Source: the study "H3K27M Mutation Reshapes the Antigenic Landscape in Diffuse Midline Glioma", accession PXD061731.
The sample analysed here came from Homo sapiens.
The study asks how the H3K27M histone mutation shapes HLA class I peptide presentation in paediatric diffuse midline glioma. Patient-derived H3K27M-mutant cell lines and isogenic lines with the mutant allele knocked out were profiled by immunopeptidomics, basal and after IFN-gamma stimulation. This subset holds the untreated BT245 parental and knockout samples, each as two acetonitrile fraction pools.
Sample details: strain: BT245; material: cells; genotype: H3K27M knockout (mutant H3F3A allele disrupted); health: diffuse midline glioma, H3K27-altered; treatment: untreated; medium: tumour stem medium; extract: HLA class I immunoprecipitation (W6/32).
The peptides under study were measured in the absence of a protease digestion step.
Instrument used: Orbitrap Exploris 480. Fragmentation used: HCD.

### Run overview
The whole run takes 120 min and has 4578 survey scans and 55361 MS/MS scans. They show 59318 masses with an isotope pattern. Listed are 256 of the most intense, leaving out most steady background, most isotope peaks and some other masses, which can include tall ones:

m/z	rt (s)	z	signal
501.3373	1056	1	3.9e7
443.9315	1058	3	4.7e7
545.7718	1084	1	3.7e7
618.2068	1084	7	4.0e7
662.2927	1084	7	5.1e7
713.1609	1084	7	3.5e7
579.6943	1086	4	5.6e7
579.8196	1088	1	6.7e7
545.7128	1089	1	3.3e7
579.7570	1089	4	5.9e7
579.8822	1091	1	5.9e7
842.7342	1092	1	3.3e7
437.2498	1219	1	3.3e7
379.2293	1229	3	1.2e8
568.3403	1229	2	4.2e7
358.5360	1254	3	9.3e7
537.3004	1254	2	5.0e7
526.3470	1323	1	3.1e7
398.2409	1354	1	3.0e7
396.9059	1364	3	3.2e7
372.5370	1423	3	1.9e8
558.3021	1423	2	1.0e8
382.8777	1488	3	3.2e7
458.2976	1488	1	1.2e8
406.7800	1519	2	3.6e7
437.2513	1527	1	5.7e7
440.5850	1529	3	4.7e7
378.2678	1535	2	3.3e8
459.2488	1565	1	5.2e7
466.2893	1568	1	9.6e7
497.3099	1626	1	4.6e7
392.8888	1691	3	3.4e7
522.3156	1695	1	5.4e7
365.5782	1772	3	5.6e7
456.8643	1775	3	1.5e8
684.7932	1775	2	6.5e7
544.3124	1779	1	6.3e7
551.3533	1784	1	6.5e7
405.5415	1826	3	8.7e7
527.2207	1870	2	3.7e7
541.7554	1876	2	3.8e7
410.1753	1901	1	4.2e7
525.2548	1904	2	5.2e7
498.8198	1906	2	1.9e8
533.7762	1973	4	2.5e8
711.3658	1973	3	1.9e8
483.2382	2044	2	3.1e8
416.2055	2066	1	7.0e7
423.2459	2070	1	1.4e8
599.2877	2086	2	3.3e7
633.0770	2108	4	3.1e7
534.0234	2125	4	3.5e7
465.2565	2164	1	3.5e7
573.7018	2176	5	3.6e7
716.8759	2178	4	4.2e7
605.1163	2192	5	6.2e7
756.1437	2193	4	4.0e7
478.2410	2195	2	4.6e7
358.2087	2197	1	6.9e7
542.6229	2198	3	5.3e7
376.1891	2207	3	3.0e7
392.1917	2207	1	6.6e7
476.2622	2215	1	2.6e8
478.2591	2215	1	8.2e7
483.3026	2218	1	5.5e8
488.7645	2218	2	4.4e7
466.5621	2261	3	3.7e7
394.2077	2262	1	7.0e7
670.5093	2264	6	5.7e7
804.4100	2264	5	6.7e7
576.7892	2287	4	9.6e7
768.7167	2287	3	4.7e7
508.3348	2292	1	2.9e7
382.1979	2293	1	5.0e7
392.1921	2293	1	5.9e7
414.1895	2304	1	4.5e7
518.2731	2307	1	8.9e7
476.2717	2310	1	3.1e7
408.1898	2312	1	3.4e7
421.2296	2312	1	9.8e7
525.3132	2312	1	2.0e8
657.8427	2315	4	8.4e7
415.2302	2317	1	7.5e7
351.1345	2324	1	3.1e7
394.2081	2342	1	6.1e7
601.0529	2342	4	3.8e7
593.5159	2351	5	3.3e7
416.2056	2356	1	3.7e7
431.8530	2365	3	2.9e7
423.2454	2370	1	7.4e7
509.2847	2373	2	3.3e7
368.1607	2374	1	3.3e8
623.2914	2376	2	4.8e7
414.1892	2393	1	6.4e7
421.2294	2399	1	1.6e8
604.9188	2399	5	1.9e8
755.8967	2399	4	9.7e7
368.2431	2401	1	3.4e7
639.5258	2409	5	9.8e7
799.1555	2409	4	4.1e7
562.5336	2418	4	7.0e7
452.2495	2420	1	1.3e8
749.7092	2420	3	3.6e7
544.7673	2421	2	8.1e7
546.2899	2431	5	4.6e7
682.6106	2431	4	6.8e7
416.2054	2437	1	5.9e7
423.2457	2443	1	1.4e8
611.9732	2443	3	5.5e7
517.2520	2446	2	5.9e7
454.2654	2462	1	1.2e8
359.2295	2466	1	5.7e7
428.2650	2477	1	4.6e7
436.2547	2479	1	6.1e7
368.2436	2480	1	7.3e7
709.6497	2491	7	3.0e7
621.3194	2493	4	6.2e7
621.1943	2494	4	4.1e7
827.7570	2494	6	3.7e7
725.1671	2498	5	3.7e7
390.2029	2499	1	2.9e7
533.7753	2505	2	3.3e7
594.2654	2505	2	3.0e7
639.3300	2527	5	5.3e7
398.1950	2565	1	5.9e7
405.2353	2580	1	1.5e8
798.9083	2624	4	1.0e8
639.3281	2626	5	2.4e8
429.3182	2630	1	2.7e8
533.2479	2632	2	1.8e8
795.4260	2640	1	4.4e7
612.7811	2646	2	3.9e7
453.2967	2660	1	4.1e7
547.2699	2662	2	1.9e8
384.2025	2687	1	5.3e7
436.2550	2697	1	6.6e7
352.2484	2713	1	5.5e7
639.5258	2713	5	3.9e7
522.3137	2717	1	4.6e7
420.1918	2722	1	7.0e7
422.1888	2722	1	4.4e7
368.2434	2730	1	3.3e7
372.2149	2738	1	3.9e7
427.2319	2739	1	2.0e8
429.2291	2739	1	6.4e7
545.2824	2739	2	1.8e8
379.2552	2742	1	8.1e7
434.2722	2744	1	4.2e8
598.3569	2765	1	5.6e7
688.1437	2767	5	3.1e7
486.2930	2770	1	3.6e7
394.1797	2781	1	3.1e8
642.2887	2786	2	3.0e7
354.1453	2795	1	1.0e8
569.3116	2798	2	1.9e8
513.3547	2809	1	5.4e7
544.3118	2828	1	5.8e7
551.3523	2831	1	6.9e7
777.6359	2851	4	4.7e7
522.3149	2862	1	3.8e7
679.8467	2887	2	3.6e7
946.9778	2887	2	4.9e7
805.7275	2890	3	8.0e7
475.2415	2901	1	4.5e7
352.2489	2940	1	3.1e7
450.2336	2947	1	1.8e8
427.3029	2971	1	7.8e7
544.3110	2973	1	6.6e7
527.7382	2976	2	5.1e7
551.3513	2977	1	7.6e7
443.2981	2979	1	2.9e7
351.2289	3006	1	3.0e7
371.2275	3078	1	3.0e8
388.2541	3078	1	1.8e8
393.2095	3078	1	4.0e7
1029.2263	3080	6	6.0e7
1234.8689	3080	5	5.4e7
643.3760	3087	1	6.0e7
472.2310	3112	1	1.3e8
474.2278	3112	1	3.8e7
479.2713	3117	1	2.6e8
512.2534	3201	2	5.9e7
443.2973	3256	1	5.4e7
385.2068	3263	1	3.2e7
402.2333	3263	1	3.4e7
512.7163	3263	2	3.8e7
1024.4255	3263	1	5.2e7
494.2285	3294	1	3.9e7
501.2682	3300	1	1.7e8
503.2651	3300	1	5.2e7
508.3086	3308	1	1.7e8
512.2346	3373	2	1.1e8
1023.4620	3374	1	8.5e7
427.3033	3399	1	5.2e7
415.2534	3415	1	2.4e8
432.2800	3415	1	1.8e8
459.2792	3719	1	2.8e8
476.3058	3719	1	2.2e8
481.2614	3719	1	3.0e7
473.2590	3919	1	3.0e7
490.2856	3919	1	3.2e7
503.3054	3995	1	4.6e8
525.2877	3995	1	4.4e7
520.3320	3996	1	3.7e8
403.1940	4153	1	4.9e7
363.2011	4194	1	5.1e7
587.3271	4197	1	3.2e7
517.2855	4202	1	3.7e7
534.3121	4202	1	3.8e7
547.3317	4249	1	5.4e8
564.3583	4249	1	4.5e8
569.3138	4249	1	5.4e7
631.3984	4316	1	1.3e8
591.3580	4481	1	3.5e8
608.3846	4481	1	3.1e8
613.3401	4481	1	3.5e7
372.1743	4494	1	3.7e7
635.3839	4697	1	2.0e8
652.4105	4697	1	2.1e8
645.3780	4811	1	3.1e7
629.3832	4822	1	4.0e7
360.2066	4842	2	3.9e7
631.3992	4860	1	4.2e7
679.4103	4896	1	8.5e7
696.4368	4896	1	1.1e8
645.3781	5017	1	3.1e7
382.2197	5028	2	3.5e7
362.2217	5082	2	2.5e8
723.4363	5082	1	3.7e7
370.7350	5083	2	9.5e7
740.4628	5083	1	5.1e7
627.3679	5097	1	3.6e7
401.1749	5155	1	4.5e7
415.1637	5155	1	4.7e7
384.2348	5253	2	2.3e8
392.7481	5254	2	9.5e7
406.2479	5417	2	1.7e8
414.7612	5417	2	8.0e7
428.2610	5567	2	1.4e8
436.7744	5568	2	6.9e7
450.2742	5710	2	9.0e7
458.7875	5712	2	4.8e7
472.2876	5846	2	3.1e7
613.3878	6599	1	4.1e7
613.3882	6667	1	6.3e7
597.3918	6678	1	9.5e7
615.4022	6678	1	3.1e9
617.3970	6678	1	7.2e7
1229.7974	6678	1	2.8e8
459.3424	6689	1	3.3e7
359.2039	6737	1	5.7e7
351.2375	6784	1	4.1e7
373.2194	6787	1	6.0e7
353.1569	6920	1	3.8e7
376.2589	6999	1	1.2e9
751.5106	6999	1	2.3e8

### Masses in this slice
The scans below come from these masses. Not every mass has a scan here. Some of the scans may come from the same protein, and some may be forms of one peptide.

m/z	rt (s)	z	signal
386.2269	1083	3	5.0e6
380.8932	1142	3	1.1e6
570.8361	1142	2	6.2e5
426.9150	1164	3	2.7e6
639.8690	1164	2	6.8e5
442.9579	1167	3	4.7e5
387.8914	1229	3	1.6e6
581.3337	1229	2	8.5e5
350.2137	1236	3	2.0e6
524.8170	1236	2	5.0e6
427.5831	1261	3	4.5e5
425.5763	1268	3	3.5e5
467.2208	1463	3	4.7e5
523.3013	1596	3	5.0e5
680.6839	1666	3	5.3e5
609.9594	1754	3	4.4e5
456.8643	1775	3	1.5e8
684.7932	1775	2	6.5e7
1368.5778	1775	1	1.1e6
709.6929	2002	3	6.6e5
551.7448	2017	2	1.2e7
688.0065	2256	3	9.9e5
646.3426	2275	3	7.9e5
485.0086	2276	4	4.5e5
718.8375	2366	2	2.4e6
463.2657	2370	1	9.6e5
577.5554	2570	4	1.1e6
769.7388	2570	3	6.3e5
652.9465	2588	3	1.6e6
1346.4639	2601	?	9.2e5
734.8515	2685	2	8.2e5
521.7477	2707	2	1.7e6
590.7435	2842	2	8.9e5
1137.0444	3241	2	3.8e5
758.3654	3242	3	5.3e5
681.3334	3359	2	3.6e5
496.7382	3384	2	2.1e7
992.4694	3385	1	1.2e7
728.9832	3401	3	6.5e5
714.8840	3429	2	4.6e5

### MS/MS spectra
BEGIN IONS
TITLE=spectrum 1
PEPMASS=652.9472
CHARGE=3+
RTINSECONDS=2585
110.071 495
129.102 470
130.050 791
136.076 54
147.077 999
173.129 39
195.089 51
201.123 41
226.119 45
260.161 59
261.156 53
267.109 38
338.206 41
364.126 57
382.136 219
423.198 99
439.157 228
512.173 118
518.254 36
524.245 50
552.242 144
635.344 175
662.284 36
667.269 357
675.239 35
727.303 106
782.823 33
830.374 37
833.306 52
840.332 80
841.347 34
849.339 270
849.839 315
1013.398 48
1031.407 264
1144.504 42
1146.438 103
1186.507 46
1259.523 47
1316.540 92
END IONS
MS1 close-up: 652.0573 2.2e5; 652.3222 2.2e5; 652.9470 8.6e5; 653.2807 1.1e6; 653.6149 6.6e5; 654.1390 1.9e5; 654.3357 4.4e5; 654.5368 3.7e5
Top hit: DEHGIDPTGTYHGDSDLQ, high
Protein: Tubulin beta chain (TUBB, P07437) (or a close relative)
Labelled peaks:
110.07,imm(H)
130.05,y1-NH3+
136.08,imm(Y)
147.08,y1+
195.09,internal-HG
260.16,y2+
267.11,internal-EH
364.13,b3-H2O+
382.14,b3+
423.20,internal-HGID
439.16,b4+
524.25,a5+
552.24,b5+
662.28,b12++
667.27,b6+
782.82,b15-H2O++
840.33,b16-H2O++
849.34,b16++
849.84,b16++ M+1
1186.51,b11+

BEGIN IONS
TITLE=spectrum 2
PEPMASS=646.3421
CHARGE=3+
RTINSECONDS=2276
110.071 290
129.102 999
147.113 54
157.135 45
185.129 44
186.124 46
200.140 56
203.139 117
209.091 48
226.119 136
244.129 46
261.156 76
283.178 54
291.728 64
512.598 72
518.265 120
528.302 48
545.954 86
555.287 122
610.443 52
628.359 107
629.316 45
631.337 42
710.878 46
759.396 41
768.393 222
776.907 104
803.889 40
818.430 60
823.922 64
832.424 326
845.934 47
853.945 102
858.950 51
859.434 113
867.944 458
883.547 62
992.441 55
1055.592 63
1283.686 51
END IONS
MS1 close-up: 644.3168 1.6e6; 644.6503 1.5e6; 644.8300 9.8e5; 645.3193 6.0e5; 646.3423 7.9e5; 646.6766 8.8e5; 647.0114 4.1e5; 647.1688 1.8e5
Top hit: KRIVITGDGDIDHDQALA, high
Protein: Band 4.1-like protein 2 (EPB41L2, O43491)
Labelled peaks:
110.07,imm(H)
185.13,y2-H2O+
203.14,y2+
528.30,b10++
610.44,b5+
710.88,b13++
759.40,b14-H2O++
768.39,b14++
823.92,b15-NH3++
832.42,b15++
858.95,b16-H2O++
859.43,b16-NH3++
867.94,b16++
883.55,b8+
1055.59,b10+
1283.69,b12+

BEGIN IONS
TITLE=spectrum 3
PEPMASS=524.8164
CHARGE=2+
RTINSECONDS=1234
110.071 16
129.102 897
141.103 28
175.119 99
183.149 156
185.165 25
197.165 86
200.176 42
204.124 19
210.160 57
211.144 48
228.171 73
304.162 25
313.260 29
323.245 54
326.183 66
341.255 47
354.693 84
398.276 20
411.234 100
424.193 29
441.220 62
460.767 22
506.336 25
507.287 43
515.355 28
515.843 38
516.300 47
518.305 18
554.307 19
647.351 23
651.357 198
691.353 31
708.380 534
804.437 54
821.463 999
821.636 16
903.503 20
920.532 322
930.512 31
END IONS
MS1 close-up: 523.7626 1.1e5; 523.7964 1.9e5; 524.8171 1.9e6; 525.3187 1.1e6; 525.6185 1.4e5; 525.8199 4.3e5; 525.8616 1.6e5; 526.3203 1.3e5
Top hit: KVLGPIHER, very high
Protein: UDP-N-acetylglucosamine--dolichyl-phosphate N-acetylglucosaminephosphotransferase (DPAGT1, Q9H3H5)
Labelled peaks:
110.07,imm(H)
175.12,y1+
200.18,a2+
210.16,b2-H2O+
211.14,b2-NH3+
228.17,b2+
304.16,y2+
313.26,a3+
323.25,b3-H2O+
326.18,y5++
341.26,b3+
354.69,y6++
398.28,b4+
411.23,y7++
424.19,y3-NH3+
441.22,y3+
460.77,y8++
516.30,parent-NH3++
554.31,y4+
651.36,y5+
691.35,y6-NH3+
708.38,y6+
804.44,y7-NH3+
821.46,y7+
903.50,y8-NH3+
920.53,y8+

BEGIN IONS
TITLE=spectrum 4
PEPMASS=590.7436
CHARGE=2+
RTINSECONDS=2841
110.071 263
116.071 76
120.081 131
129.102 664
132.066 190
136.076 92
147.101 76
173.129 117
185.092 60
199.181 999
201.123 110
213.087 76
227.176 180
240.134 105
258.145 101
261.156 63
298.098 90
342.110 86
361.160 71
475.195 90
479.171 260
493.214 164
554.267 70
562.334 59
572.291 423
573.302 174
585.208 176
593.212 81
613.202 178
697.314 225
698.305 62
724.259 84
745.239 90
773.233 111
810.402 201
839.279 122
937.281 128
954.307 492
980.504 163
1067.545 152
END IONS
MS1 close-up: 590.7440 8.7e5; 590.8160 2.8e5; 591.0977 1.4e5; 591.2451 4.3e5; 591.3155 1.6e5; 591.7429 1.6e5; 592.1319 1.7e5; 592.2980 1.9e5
Top hit: LLDDMNHC(cam)Y, very high
Protein: DNA-binding protein inhibitor ID-3 (ID3, Q02535)
Labelled peaks:
110.07,imm(H)
136.08,imm(Y)
199.18,a2+
227.18,b2+
342.11,y2+
479.17,y3+
593.21,y4+
724.26,y5+
839.28,y6+
937.28,y7-NH3+
954.31,y7+

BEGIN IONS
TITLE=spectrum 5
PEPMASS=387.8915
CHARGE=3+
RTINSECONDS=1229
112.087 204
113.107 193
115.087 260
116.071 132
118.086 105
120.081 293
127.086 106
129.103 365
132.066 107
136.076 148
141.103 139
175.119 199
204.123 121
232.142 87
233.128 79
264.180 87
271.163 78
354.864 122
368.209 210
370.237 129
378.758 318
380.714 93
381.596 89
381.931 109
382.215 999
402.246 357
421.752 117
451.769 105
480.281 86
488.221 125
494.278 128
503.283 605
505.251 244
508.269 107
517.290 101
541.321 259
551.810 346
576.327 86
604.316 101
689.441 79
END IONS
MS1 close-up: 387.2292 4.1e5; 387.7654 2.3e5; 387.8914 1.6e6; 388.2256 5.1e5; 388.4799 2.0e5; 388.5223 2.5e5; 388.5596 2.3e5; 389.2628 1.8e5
Top hit: RYQGVRGIGR, very high
Protein: Histone-lysine N-methyltransferase NSD2 (NSD2, O96028)
Labelled peaks:
112.09,imm(R-NH3)
136.08,imm(Y)
175.12,y1+
232.14,y2+
271.16,y5-NH3++
380.71,b6++
382.22,parent-NH3+++
402.25,y4+
421.75,y8++
488.22,b4-NH3+
494.28,b9++
503.28,y9++
505.25,b4+
541.32,y5-NH3+
576.33,a5+
604.32,b5+

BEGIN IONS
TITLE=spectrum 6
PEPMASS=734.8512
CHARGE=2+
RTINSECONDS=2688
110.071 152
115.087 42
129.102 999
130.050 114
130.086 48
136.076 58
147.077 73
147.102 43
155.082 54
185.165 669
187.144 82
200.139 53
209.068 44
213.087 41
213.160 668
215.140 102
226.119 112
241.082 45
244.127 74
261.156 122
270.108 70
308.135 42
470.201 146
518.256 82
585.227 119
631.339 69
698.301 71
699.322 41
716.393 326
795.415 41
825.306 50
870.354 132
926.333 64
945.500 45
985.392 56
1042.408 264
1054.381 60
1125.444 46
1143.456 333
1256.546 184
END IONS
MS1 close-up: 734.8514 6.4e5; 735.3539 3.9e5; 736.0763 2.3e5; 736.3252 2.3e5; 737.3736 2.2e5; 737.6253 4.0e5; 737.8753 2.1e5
Top hit: IVITGDGDIDHDQA, very high
Protein: Band 4.1-like protein 2 (EPB41L2, O43491)
Labelled peaks:
110.07,imm(H)
185.17,a2+
187.14,internal-IT-CO
213.16,b2+
215.14,internal-IT
470.20,y4+
585.23,y5+
698.30,y6+
870.35,y8+
985.39,y9+
1042.41,y10+
1125.44,y11-H2O+
1143.46,y11+
1256.55,y12+

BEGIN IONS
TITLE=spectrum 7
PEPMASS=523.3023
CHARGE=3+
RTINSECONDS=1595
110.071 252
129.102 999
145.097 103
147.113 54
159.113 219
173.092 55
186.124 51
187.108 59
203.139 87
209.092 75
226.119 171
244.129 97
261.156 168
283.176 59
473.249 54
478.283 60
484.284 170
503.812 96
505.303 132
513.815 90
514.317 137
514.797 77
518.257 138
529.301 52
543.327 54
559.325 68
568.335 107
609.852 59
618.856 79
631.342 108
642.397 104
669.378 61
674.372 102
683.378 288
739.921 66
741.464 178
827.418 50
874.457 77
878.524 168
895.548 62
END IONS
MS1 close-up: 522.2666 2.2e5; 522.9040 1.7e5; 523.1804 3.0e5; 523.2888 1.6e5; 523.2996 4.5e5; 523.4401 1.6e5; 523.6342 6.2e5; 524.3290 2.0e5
Top hit: SVTRVVVHKETELA, very high
Protein: Band 4.1-like protein 2 (EPB41L2, O43491)
Labelled peaks:
110.07,imm(H)
159.11,a2+
187.11,b2+
203.14,y2+
503.81,b9++
543.33,b5+
559.33,b10-H2O++
568.34,b10++
609.85,b11-H2O++
618.86,b11++
642.40,b6+
674.37,b12-H2O++
683.38,b12++
739.92,b13++
741.46,b7+
878.52,b8+

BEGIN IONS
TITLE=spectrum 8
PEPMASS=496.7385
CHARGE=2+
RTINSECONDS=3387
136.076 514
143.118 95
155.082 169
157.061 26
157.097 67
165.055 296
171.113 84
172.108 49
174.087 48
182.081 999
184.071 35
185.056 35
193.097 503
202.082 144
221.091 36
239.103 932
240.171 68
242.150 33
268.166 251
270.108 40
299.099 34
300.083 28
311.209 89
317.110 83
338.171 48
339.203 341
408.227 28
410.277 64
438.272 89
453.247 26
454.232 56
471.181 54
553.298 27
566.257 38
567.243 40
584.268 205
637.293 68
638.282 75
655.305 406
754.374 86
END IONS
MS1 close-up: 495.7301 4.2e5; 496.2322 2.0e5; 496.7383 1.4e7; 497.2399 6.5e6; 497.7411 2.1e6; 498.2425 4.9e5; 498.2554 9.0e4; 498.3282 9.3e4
Top hit: NSDPGLAVGY, very high
Protein: Cartilage oligomeric matrix protein (COMP, P49747) (or a close relative)
Labelled peaks:
136.08,imm(Y)
143.12,internal-GL-CO
155.08,internal-PG
157.10,internal-VG
171.11,internal-GL
174.09,a2+
182.08,y1+
184.07,b2-H2O+
185.06,b2-NH3+
202.08,b2+
221.09,y2-H2O+
239.10,y2+
242.15,internal-GLA
268.17,internal-PGL
270.11,internal-DPG
299.10,b3-H2O+
300.08,b3-NH3+
317.11,b3+
338.17,y3+
339.20,internal-PGLA
438.27,internal-PGLAV
471.18,b5+
566.26,b6-H2O+
567.24,b6-NH3+
584.27,b6+
637.29,b7-H2O+
638.28,b7-NH3+
655.31,b7+
754.37,b8+

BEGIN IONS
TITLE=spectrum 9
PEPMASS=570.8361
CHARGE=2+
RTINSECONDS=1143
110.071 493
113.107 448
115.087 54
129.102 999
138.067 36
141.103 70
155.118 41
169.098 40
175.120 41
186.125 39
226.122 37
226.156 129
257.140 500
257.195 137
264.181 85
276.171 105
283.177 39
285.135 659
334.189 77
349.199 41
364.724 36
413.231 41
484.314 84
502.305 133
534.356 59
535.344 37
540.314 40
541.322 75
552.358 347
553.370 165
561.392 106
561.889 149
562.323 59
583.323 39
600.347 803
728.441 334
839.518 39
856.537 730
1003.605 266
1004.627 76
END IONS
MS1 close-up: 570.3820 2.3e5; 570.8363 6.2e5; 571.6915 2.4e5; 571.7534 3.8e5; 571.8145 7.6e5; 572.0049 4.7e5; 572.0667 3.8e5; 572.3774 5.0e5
Top hit: HFKKPGLTGR, very high
Protein: E3 ubiquitin-protein ligase UBR2 (UBR2, Q8IWV8)
Labelled peaks:
110.07,imm(H)
175.12,y1+
226.16,internal-KP
257.14,a2+
257.20,internal-KK
276.17,internal-FK
283.18,internal-KPG
285.14,b2+
364.72,y7++
413.23,b3+
502.31,y9++
541.32,b4+
562.32,parent-NH3++
583.32,y6-NH3+
600.35,y6+
728.44,y7+
839.52,y8-NH3+
856.54,y8+
1003.61,y9+

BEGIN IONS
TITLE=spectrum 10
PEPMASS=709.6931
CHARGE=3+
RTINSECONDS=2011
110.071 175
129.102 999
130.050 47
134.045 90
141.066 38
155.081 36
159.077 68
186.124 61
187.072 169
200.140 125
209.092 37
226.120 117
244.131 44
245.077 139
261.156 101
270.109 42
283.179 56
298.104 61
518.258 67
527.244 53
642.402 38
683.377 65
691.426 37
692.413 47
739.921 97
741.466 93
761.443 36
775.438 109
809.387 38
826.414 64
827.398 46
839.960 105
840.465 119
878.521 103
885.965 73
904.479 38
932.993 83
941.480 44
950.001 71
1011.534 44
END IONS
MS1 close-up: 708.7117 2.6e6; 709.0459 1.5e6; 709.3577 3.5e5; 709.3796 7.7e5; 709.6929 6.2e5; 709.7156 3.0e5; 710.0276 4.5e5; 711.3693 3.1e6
Compared with scan 7, the neutral mass is about 559.17 Da heavier. The peaks in common include scan 7's b7+, b8+, b12++ and b13++.
Top hit: SVTRVVVHKETELAEEGED, very high
Protein: Band 4.1-like protein 2 (EPB41L2, O43491)
Labelled peaks:
110.07,imm(H)
134.05,y1+
245.08,y2-H2O+
683.38,b12++
739.92,b13++
741.47,b7+
775.44,b14++
839.96,b15++
840.47,b15++ M+1
878.52,b8+
904.48,b16++
932.99,b17++

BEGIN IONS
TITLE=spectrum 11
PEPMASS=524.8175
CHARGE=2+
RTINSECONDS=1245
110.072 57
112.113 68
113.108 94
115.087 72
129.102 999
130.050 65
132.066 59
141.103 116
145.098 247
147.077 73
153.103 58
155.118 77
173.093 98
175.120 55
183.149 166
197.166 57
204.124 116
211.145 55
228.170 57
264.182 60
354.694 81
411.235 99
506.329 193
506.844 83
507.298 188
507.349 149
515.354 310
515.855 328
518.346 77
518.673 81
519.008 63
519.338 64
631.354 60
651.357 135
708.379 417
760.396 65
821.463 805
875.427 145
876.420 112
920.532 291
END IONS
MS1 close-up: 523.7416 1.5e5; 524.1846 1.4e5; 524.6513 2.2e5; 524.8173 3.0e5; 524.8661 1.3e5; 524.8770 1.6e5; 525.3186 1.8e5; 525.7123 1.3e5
The same precursor as scan 3 and at about the same time. The peaks in common include that scan's b2+, y1+, y5+, y6+, y6++, y7+, y7++ and y8+.
Top hit: KVLGPIHER, very high
Protein: UDP-N-acetylglucosamine--dolichyl-phosphate N-acetylglucosaminephosphotransferase (DPAGT1, Q9H3H5)
Labelled peaks:
110.07,imm(H)
175.12,y1+
211.15,b2-NH3+
228.17,b2+
354.69,y6++
411.24,y7++
651.36,y5+
708.38,y6+
821.46,y7+
920.53,y8+

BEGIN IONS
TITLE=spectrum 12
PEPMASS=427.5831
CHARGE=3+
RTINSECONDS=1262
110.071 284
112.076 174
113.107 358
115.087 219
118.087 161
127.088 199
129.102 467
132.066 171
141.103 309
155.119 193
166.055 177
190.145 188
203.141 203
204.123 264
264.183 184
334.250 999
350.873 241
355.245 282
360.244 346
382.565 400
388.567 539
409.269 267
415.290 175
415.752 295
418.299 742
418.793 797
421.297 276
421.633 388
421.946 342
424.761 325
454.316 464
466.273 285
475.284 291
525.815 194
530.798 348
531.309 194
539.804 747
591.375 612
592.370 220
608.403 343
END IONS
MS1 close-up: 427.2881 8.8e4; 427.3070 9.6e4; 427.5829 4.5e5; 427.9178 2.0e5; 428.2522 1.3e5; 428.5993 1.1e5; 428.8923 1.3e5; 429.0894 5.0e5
Against scan 7, the neutral mass is about 287.16 Da lighter. Shared peaks include scan 7's y2+. Moved by the same mass, divided by the ion's charge: that scan's b6+ to 355.25 (b3+ here), b7+ to 454.32 (b4+ here), b8+ to 591.38 (b5+ here), b10++ to 424.76 (b7++ here), b11++ to 475.28 (b8++ here).
Top hit: RVVVHKETELA, very high
Protein: Band 4.1-like protein 2 (EPB41L2, O43491)
Labelled peaks:
110.07,imm(H)
203.14,y2+
355.25,b3+
360.24,b6++
415.75,b7-H2O++
424.76,b7++
454.32,b4+
466.27,b8-H2O++
475.28,b8++
530.80,b9-H2O++
539.80,b9++
591.38,b5+

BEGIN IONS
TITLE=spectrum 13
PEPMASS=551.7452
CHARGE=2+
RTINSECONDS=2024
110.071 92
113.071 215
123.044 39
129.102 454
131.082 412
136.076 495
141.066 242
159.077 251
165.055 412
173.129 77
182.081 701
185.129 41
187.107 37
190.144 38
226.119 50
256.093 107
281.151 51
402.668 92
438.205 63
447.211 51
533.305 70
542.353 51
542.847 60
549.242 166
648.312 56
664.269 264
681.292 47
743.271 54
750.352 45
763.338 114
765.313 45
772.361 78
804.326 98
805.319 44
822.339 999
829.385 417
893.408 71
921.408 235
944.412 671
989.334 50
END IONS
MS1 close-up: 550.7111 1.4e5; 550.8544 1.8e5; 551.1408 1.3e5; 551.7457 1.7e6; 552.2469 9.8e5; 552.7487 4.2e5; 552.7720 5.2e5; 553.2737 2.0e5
Top hit: GTDGGRYDVY, very high
Protein: SEC23-interacting protein (SEC23IP, Q9Y6Y8)
Labelled peaks:
131.08,a2+
136.08,imm(Y)
141.07,b2-H2O+
159.08,b2+
182.08,y1+
256.09,b3-H2O+
281.15,y2+
402.67,b8-H2O++
772.36,y6+
804.33,b8-H2O+
805.32,b8-NH3+
822.34,b8+
829.39,y7+
893.41,a9+
921.41,b9+
944.41,y8+

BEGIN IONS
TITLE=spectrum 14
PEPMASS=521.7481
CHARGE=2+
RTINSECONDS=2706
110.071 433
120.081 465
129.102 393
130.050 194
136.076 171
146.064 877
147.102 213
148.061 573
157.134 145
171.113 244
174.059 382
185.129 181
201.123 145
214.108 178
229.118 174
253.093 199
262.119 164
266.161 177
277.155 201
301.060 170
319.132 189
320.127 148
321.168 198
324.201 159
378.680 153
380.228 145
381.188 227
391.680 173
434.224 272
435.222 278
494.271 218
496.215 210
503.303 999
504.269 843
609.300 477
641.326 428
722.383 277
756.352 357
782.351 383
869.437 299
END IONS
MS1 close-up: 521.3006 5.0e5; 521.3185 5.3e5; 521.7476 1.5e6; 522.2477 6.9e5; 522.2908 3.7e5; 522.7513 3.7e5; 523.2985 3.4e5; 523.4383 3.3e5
Top hit: (ac)-MLDHKDLE, very high
Protein: Protein FAM234A (FAM234A, Q9H0X4)
Labelled peaks:
110.07,imm(H)
130.05,y1-H2O+
146.06,a1+
148.06,y1+
174.06,b1+
201.12,internal-LD-CO
229.12,internal-LD
253.09,internal-DH
266.16,internal-HK
321.17,y5++
378.68,y6++
381.19,internal-DHK
391.68,b6++
435.22,y7++
494.27,internal-LDHK
496.22,internal-DHKD
504.27,y4+
641.33,y5+
756.35,y6+
782.35,b6+
869.44,y7+

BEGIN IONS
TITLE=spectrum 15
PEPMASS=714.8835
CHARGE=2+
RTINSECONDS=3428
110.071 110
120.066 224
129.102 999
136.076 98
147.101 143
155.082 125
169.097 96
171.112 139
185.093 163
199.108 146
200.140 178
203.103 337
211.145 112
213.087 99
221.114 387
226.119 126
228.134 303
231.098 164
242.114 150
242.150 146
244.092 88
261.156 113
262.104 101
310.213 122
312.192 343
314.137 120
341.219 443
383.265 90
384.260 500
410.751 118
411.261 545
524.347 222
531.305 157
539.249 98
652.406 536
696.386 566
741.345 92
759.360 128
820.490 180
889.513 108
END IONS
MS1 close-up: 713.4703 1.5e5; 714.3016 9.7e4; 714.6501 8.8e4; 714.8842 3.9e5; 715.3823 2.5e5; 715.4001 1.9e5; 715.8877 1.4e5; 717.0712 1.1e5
Top hit: TPIVIQPASATETT, very high
Protein: DnaJ homolog subfamily C member 5 (DNAJC5, Q9H3Z4)
Labelled peaks:
120.07,y1+
171.11,a2+
199.11,b2+
203.10,y2-H2O+
221.11,y2+
310.21,internal-PIV
312.19,b3+
341.22,internal-VIQ
383.27,a4+
411.26,b4+
524.35,b5+
652.41,b6+
759.36,y8-H2O+
820.49,b8+
889.51,b9-H2O+

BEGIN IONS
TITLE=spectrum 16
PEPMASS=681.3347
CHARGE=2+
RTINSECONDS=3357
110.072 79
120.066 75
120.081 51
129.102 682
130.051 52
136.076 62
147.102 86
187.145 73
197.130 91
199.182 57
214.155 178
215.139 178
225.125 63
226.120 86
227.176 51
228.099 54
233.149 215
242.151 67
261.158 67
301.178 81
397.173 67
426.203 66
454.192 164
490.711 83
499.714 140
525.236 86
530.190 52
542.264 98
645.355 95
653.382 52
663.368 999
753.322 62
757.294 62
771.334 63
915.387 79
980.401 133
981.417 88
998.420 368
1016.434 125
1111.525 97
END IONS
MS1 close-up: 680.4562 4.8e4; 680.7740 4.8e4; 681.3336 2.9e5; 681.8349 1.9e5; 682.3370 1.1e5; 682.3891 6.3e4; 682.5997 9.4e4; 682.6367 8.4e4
Top hit: QIDGGAGGDSGTLLT, very high
Protein: Band 4.1-like protein 2 (EPB41L2, O43491)
Labelled peaks:
120.07,y1+
214.16,a2+
215.14,y2-H2O+
225.13,b2-NH3+
233.15,y2+
242.15,b2+
397.17,b4-NH3+
454.19,b5-NH3+
525.24,b6-NH3+
542.26,b6+
753.32,b9-H2O+
771.33,b9+
915.39,b11+
998.42,b12-H2O+
1016.43,b12+
1111.53,b13-H2O+

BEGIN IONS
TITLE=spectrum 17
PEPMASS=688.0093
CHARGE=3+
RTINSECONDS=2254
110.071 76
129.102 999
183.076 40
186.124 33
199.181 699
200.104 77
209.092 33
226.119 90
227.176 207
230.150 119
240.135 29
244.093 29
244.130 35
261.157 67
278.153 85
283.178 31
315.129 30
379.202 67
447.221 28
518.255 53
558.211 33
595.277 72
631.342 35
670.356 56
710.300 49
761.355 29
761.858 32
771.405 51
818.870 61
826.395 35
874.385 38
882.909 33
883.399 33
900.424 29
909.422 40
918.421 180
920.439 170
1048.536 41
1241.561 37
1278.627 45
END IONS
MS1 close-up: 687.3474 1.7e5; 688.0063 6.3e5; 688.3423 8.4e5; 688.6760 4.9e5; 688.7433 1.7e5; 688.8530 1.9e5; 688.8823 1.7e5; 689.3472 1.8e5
Top hit: LIAQDNETEKPIDSETKM, very high
Protein: Excitatory amino acid transporter 1 (SLC1A3, P43003)
Labelled peaks:
199.18,a2+
200.10,internal-AQ
227.18,b2+
230.15,internal-TK
244.09,internal-QD
278.15,y2+
315.13,internal-AQD
379.20,y3+
595.28,y5+
710.30,y6+
761.36,y13++
761.86,y13++ M+1
818.87,y14++
874.39,y15-NH3++
882.91,y15++
909.42,y16-H2O++
918.42,y16++
920.44,y8+
1048.54,y9+
1278.63,y11+

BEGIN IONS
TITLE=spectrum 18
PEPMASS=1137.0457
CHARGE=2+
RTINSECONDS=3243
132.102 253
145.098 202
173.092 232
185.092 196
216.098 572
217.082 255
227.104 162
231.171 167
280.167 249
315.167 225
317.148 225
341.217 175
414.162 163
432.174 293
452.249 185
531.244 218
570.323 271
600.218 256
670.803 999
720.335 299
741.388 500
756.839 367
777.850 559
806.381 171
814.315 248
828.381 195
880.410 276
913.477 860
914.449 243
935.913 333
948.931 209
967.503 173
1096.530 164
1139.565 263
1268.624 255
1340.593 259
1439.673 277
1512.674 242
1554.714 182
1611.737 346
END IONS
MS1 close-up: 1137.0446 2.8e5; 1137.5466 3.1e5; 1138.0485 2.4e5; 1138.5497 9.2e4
Top hit: TAPSLSGKGNPEEEDVDTSQVL, high
Protein: Catenin beta-1 (CTNNB1, P35222)
Labelled peaks:
132.10,y1+
145.10,a2+
173.09,b2+
231.17,y2+
315.17,internal-SQV
317.15,internal-TSQ
341.22,y3-H2O+
432.17,internal-DTSQ
452.25,b5-H2O+
570.32,internal-PSLSGK
600.22,internal-PEEED
756.84,b15++
806.38,b16++
913.48,b10+
948.93,b19-H2O++
1139.57,b12+
1268.62,b13+
1512.67,b15+
1611.74,b16+

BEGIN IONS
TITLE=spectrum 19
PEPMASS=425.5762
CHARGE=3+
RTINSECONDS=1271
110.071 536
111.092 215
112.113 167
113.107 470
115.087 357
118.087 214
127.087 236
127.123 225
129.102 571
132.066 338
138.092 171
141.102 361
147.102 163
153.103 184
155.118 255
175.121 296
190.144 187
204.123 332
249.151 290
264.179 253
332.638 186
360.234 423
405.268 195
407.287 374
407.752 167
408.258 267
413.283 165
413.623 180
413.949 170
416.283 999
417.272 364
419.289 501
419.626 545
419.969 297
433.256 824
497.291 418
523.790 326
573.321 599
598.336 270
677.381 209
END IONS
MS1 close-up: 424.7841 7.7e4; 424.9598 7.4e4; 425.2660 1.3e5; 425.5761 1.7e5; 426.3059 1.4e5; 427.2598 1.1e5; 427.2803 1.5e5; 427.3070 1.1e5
Top hit: RYIPFTHGKR, very high
Protein: Protein RER1 (RER1, O15258)
Labelled peaks:
110.07,imm(H)
175.12,y1+
249.15,y4++
360.23,y3+
405.27,a3+
433.26,b3+
497.29,y4+
598.34,y5+
677.38,b5+

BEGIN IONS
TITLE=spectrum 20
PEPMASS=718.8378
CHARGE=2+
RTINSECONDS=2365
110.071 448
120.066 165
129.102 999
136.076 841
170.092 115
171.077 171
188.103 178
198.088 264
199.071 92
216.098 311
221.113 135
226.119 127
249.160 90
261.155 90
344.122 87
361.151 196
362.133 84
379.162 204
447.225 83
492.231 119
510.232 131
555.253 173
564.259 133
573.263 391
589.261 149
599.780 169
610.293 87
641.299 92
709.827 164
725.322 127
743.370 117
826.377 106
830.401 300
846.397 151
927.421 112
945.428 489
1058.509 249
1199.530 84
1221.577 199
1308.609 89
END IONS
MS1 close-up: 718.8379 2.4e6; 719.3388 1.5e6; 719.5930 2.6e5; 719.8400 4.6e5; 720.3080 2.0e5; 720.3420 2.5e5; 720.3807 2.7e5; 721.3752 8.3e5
Top hit: QSYLDSGIHSGATT, very high
Protein: Catenin beta-1 (CTNNB1, P35222)
Labelled peaks:
110.07,imm(H)
120.07,y1+
136.08,imm(Y)
188.10,a2+
198.09,b2-H2O+
199.07,b2-NH3+
216.10,b2+
221.11,y2+
361.15,b3-H2O+
362.13,b3-NH3+
379.16,b3+
492.23,b9-H2O++
555.25,y6-H2O+
564.26,b11-H2O++
573.26,y6+
589.26,b5-H2O+
599.78,b12-H2O++
709.83,parent-H2O++
743.37,y8+
830.40,y9+
846.40,b8-H2O+
927.42,y10-H2O+
945.43,y10+
1058.51,y11+
1199.53,b12-NH3+
1221.58,y12+
1308.61,y13+

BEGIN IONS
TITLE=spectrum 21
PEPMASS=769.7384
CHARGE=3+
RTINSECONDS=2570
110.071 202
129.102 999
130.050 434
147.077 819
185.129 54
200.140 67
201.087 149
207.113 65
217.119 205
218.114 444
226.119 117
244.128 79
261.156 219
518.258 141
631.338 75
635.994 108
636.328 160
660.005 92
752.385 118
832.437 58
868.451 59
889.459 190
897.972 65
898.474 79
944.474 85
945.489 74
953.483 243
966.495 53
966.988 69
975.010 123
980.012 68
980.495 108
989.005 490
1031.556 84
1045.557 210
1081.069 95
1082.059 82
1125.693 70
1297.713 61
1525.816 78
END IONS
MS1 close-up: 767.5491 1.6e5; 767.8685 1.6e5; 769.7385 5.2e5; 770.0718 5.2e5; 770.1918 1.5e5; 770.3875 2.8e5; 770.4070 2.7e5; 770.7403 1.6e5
Top hit: IEKRIVITGDGDIDHDQALAQ, high
Protein: Band 4.1-like protein 2 (EPB41L2, O43491)
Labelled peaks:
110.07,imm(H)
130.05,y1-NH3+
147.08,y1+
185.13,internal-AL
201.09,y2-NH3+
218.11,y2+
889.46,b16++
953.48,b17++
980.50,b18-NH3++
989.01,b18++
1045.56,b19++
1081.07,b20++
1297.71,b12+
1525.82,b14+

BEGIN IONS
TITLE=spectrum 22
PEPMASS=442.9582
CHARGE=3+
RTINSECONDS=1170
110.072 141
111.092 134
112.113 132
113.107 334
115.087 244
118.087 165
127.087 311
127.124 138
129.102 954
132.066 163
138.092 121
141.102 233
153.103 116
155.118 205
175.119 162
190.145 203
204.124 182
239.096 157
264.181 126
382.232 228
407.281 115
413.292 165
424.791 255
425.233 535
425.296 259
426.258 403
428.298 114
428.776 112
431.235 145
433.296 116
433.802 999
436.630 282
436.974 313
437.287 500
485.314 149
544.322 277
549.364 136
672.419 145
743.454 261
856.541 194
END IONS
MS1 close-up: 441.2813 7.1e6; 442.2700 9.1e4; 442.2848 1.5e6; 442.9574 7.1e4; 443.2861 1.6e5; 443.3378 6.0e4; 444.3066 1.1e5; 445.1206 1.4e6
Top hit: KTKIIAKIQQR, very high
Protein: Cilia- and flagella-associated protein 298 (CFAP298, P57076)
Labelled peaks:
175.12,y1+
428.78,y7++
431.24,y3+
437.29,parent-NH3+++
485.31,y8++
544.32,y4+
549.36,y9++
672.42,y5+
743.45,y6+
856.54,y7+

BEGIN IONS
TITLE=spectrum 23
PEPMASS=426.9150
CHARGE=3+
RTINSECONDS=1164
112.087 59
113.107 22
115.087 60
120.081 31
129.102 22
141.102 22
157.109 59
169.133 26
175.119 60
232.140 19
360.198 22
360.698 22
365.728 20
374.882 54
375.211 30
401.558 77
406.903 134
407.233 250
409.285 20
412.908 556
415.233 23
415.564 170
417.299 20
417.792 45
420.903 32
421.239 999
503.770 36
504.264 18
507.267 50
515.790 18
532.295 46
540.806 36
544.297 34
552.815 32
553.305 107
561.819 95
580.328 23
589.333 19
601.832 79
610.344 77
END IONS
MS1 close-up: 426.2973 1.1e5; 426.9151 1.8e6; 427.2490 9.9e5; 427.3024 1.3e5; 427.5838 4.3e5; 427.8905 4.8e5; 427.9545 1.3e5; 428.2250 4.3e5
Top hit: RVFRGRFQGR, very high
Protein: EKC/KEOPS complex subunit TP53RK (TP53RK, Q96S44)
Labelled peaks:
112.09,imm(R-NH3)
120.08,b2-NH3++
157.11,y1-H2O+
175.12,y1+
232.14,y2+
360.20,y3+
360.70,y6++
374.88,y9+++
421.24,parent-NH3+++
503.77,y8-NH3++
507.27,y4+
515.79,b8-NH3++
544.30,b9-NH3++
552.82,b9++
553.31,y9-NH3++
561.82,y9++

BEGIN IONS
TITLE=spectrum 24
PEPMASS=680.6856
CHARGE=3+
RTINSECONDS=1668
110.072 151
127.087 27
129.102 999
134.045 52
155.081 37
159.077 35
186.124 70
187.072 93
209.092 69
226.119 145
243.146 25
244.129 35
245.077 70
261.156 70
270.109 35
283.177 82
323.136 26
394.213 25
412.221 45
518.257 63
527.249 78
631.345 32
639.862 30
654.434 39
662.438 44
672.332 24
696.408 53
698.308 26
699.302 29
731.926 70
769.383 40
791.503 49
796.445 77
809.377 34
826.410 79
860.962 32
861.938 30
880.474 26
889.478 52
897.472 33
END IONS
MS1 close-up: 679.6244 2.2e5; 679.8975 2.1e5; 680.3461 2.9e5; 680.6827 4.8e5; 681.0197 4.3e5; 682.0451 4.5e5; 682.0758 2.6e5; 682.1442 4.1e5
Against scan 10, this peptide measures about 87.02 Da lighter. The peaks in common include scan 10's y1+. Moved by the same mass, divided by the ion's charge: that scan's b7+ to 654.43 (b6+ here), b12++ to 639.86 (b11++ here), b13++ to 696.41 (b12++ here), b14++ to 731.93 (b13++ here), b15++ to 796.45 (b14++ here).
Top hit: VTRVVVHKETELAEEGED, high
Protein: Band 4.1-like protein 2 (EPB41L2, O43491)
Labelled peaks:
110.07,imm(H)
134.05,y1+
245.08,y2-H2O+
631.35,b11-NH3++
639.86,b11++
654.43,b6+
696.41,b12++
731.93,b13++
796.45,b14++
860.96,b15++
880.47,b16-H2O++
889.48,b16++

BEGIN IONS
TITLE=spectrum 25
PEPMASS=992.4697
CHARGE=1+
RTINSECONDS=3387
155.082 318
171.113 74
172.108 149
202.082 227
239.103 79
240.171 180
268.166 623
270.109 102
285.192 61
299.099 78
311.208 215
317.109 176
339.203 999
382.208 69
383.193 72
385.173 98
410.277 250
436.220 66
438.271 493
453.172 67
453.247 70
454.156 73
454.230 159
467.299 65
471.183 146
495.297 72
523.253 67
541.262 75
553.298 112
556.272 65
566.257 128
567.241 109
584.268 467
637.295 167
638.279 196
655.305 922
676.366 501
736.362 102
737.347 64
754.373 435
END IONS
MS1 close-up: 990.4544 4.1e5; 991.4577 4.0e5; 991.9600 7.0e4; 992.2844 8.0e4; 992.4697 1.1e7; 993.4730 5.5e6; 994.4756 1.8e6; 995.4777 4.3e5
Same neutral mass as scan 8, in a different charge state and at about the same time. Recurring here: scan 8's b2+, b3+, b5+, b6+, b7+, b8+ and y2+.
Top hit: NSDPGLAVGY, very high
Protein: Cartilage oligomeric matrix protein (COMP, P49747) (or a close relative)
Labelled peaks:
155.08,internal-PG
171.11,internal-GL
202.08,b2+
239.10,y2+
268.17,internal-PGL
270.11,internal-DPG
317.11,b3+
339.20,internal-PGLA
383.19,internal-DPGL
438.27,internal-PGLAV
453.17,b5-H2O+
454.16,b5-NH3+
471.18,b5+
556.27,a6+
566.26,b6-H2O+
567.24,b6-NH3+
584.27,b6+
637.30,b7-H2O+
638.28,b7-NH3+
655.31,b7+
676.37,y7+
736.36,b8-H2O+
737.35,b8-NH3+
754.37,b8+

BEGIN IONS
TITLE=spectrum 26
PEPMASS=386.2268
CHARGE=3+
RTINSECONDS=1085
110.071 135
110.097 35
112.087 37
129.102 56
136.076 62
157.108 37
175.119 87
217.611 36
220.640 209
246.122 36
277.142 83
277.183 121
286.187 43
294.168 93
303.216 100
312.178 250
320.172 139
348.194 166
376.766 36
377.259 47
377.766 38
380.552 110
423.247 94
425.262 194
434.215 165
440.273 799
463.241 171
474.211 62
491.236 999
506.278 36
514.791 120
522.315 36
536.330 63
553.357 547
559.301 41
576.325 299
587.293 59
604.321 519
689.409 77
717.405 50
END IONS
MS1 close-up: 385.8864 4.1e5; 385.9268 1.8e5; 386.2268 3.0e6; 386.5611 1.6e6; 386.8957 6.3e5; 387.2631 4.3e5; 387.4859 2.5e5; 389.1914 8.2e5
Top hit: RYNGLIHRK, very high
Protein: Large ribosomal subunit protein eL28 (RPL28, P46779)
Labelled peaks:
110.07,imm(H)
112.09,imm(R-NH3)
129.10,y1-H2O+
136.08,imm(Y)
217.61,b3++
220.64,y3++
246.12,b4++
277.18,y4++
286.19,y2-NH3+
294.17,internal-HR
303.22,y2+
320.17,b2+
380.55,parent-NH3+++
423.25,y3-NH3+
434.22,b3+
440.27,y3+
463.24,a4+
474.21,b4-NH3+
491.24,b4+
536.33,y4-NH3+
553.36,y4+
576.33,a5+
587.29,b5-NH3+
604.32,b5+
689.41,a6+
717.41,b6+

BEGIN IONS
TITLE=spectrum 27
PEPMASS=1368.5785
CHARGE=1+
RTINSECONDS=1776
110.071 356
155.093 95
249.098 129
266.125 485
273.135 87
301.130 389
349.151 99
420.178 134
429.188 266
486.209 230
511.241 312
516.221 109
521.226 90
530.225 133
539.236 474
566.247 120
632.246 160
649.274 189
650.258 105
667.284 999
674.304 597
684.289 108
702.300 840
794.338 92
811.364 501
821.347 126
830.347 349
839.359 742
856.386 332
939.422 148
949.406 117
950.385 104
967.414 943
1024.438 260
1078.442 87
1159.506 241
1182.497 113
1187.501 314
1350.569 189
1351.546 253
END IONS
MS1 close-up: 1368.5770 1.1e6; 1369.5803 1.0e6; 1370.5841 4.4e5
Top hit: WSQHYHQGYY, very high
Protein: Heterogeneous nuclear ribonucleoprotein U (HNRNPU, Q00839)
Labelled peaks:
110.07,imm(H)
266.13,internal-QH
273.14,internal-HY-CO
301.13,internal-HY
349.15,internal-QGY
429.19,internal-QHY
486.21,internal-YHQG
511.24,a4+
516.22,internal-SQHY
530.23,y4+
539.24,b4+
566.25,internal-QHYH
650.26,y5-NH3+
667.28,y5+
674.30,a5+
684.29,b5-H2O+
702.30,b5+
811.36,a6+
821.35,b6-H2O+
830.35,y6+
839.36,b6+
939.42,a7+
949.41,b7-H2O+
950.39,b7-NH3+
967.41,b7+
1024.44,b8+
1078.44,y8-NH3+
1159.51,a9+
1182.50,y9+
1187.50,b9+
1350.57,parent-H2O+
1351.55,parent-NH3+

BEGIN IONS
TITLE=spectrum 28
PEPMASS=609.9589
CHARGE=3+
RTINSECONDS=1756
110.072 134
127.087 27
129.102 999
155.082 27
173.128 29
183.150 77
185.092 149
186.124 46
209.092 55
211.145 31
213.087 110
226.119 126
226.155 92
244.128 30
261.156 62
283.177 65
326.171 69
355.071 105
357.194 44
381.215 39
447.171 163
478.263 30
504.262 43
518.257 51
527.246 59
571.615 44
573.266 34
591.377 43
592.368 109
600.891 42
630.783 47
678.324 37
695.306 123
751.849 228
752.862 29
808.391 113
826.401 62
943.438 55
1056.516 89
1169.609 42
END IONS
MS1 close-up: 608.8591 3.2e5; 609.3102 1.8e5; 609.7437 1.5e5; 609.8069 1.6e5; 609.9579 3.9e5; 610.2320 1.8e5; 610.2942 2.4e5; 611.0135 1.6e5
Top hit: DPIIEDRHGGYKPSDE, high
Protein: Creatine kinase B-type (CKB, P12277)
Labelled peaks:
110.07,imm(H)
185.09,a2+
213.09,b2+
326.17,b3+
447.17,y4+
571.62,y15+++
573.27,y10++
630.78,y11++
695.31,y12++
751.85,y13++
808.39,y14++

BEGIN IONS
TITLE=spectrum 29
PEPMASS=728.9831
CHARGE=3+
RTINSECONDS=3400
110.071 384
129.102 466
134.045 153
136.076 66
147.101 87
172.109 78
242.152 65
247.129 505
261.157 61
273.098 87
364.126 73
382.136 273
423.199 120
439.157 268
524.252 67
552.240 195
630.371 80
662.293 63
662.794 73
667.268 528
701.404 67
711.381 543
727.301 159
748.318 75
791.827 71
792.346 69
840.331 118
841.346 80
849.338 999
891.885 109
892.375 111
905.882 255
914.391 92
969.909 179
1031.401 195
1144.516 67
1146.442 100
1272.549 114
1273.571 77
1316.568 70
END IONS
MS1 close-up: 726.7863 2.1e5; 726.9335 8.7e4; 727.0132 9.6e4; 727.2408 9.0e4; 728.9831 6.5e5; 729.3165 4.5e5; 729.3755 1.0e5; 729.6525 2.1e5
Relative to scan 1, this peptide measures about 228.11 Da heavier. Shared peaks include that scan's b3+, b4+, b5+, b6+ and b16++.
Top hit: DEHGIDPTGTYHGDSDLQLD, very high
Protein: Tubulin beta chain (TUBB, P07437)
Labelled peaks:
110.07,imm(H)
134.05,y1+
136.08,imm(Y)
242.15,internal-LQ
247.13,y2+
364.13,b3-H2O+
382.14,b3+
423.20,internal-HGID
439.16,b4+
552.24,b5+
667.27,b6+
791.83,b15++
840.33,b16-H2O++
849.34,b16++
905.88,b17++
969.91,b18++

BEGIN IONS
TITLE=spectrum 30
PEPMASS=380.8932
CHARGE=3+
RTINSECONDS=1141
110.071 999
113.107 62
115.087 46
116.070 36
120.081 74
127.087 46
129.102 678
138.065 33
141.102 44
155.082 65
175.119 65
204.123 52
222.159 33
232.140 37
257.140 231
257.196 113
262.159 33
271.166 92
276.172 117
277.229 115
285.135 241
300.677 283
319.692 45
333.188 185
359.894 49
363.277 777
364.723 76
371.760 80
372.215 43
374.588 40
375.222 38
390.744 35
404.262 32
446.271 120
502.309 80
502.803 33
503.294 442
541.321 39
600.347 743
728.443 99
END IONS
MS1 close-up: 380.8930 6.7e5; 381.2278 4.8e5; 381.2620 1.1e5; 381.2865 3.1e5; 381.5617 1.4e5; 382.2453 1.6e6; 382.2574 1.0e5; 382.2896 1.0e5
Same neutral mass as scan 9, at another charge and at about the same time. Shared peaks include scan 9's b2+, b4+, y1+, y6+, y7+, y7++ and y9++.
Top hit: HFKKPGLTGR, very high
Protein: E3 ubiquitin-protein ligase UBR2 (UBR2, Q8IWV8)
Labelled peaks:
110.07,imm(H)
120.08,imm(F)
127.09,internal-PG-CO
155.08,internal-PG
175.12,y1+
232.14,y2+
257.14,a2+
257.20,internal-KK
262.16,b4-H2O++
271.17,b4++
276.17,internal-FK
285.14,b2+
300.68,y6++
319.69,b5++
333.19,y3+
364.72,y7++
375.22,parent-NH3+++
404.26,internal-FKK
446.27,y4+
502.31,y9++
503.29,y5+
541.32,b4+
600.35,y6+
728.44,y7+

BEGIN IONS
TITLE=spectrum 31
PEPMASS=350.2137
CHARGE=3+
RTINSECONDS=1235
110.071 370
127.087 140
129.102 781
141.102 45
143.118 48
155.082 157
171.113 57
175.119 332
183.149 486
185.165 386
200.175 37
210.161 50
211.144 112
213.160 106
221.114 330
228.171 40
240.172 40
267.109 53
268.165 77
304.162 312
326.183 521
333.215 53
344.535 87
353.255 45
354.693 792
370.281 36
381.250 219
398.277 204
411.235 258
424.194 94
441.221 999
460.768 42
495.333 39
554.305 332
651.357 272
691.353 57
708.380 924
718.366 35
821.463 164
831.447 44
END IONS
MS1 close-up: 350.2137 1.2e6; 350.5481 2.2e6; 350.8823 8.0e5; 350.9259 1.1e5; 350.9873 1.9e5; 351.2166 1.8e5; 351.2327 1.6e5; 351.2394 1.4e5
Same neutral mass as scan 3, in a different charge state and at about the same time. The peaks in common include scan 3's y4+, y5+, y5++, y6+, y6++, y7+, y7++ and y8++.
Top hit: KVLGPIHER, very high
Protein: UDP-N-acetylglucosamine--dolichyl-phosphate N-acetylglucosaminephosphotransferase (DPAGT1, Q9H3H5)
Labelled peaks:
110.07,imm(H)
127.09,internal-GP-CO
143.12,internal-LG-CO
155.08,internal-GP
171.11,internal-LG
175.12,y1+
185.17,internal-VL-CO
200.18,a2+
210.16,b2-H2O+
211.14,b2-NH3+
213.16,internal-VL
221.11,y3++
228.17,b2+
267.11,internal-HE
268.17,internal-LGP
304.16,y2+
326.18,y5++
344.54,parent-NH3+++
354.69,y6++
370.28,a4+
381.25,b4-NH3+
398.28,b4+
411.24,y7++
424.19,y3-NH3+
441.22,y3+
460.77,y8++
495.33,b5+
554.31,y4+
651.36,y5+
691.35,y6-NH3+
708.38,y6+
821.46,y7+

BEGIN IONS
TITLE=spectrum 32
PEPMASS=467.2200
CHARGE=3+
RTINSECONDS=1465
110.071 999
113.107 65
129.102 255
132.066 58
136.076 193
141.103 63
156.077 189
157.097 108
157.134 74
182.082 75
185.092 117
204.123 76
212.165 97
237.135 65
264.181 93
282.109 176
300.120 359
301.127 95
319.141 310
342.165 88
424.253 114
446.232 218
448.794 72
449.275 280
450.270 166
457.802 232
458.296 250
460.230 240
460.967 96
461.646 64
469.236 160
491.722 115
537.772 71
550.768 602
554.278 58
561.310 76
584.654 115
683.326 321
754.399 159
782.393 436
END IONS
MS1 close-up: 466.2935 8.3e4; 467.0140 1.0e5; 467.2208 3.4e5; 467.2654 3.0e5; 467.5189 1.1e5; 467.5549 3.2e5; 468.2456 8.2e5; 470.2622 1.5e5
Top hit: PSDPRYHEVHY, very high
Protein: 28S rRNA (cytosine-C(5))-methyltransferase (NSUN5, Q96P11)
Labelled peaks:
110.07,imm(H)
136.08,imm(Y)
157.10,a2+
182.08,y1+
185.09,b2+
237.14,internal-VH
282.11,b3-H2O+
300.12,b3+
319.14,y2+
491.72,b8++
550.77,y8++
683.33,internal-PRYHE
782.39,internal-PRYHEV

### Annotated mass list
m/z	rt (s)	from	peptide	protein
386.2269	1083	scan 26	RYNGLIHRK	RPL28
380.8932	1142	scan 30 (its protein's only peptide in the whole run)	HFKKPGLTGR	UBR2 (rests on one peptide)
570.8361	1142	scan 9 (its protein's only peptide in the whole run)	HFKKPGLTGR	UBR2 (rests on one peptide)
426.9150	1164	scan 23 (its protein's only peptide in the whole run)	RVFRGRFQGR	TP53RK (rests on one peptide)
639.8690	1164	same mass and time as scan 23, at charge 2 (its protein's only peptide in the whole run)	RVFRGRFQGR	TP53RK (rests on one peptide)
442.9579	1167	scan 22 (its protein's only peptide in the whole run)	KTKIIAKIQQR	CFAP298 (rests on one peptide)
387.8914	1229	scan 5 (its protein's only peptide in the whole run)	RYQGVRGIGR	NSD2 (rests on one peptide)
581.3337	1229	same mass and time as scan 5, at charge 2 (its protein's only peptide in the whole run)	RYQGVRGIGR	NSD2 (rests on one peptide)
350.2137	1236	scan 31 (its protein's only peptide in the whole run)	KVLGPIHER	DPAGT1 (rests on one peptide)
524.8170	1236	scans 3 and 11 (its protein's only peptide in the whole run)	KVLGPIHER	DPAGT1 (rests on one peptide)
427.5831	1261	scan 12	RVVVHKETELA	EPB41L2
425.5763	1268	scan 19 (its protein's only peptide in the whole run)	RYIPFTHGKR	RER1 (rests on one peptide)
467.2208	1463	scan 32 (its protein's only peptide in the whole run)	PSDPRYHEVHY	NSUN5 (rests on one peptide)
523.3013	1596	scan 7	SVTRVVVHKETELA	EPB41L2
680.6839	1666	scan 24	VTRVVVHKETELAEEGED	EPB41L2
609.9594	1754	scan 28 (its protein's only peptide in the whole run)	DPIIEDRHGGYKPSDE	CKB (rests on one peptide)
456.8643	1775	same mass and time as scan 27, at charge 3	WSQHYHQGYY	HNRNPU
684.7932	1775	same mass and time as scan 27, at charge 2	WSQHYHQGYY	HNRNPU
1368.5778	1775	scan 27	WSQHYHQGYY	HNRNPU
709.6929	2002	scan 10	SVTRVVVHKETELAEEGED	EPB41L2
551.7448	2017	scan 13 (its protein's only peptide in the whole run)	GTDGGRYDVY	SEC23IP (rests on one peptide)
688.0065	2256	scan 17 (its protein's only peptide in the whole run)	LIAQDNETEKPIDSETKM	SLC1A3 (rests on one peptide)
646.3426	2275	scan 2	KRIVITGDGDIDHDQALA	EPB41L2
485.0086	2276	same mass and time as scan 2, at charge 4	KRIVITGDGDIDHDQALA	EPB41L2
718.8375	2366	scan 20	QSYLDSGIHSGATT	CTNNB1
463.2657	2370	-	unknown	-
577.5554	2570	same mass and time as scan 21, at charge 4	IEKRIVITGDGDIDHDQALAQ	EPB41L2
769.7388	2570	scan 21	IEKRIVITGDGDIDHDQALAQ	EPB41L2
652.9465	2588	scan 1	DEHGIDPTGTYHGDSDLQ	TUBB (or a close relative)
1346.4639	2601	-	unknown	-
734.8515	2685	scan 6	IVITGDGDIDHDQA	EPB41L2
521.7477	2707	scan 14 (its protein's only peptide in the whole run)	(ac)-MLDHKDLE	FAM234A (rests on one peptide)
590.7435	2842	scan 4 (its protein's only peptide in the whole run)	LLDDMNHC(cam)Y	ID3 (rests on one peptide)
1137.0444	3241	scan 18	TAPSLSGKGNPEEEDVDTSQVL	CTNNB1
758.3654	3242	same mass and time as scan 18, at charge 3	TAPSLSGKGNPEEEDVDTSQVL	CTNNB1
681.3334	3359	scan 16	QIDGGAGGDSGTLLT	EPB41L2
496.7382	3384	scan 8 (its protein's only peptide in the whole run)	NSDPGLAVGY	COMP (or a close relative) (rests on one peptide)
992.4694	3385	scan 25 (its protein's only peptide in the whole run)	NSDPGLAVGY	COMP (or a close relative) (rests on one peptide)
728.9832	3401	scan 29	DEHGIDPTGTYHGDSDLQLD	TUBB
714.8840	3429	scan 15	TPIVIQPASATETT	DNAJC5

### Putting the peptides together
- Scans 1 and 29: 2 peptides of Tubulin beta chain (TUBB, P07437). These scans cover residues 26-45 of its 444 residues. 1 of the peptides could also come from a close relative.
- Scans 2, 6, 7, 10, 12, 16, 21 and 24: 8 peptides of Band 4.1-like protein 2 (EPB41L2, O43491). These scans cover residues 910-924, 954-974 and 987-1005 of its 1005 residues.
- Scans 18 and 20: 2 peptides of Catenin beta-1 (CTNNB1, P35222). These scans cover residues 28-63 of its 781 residues.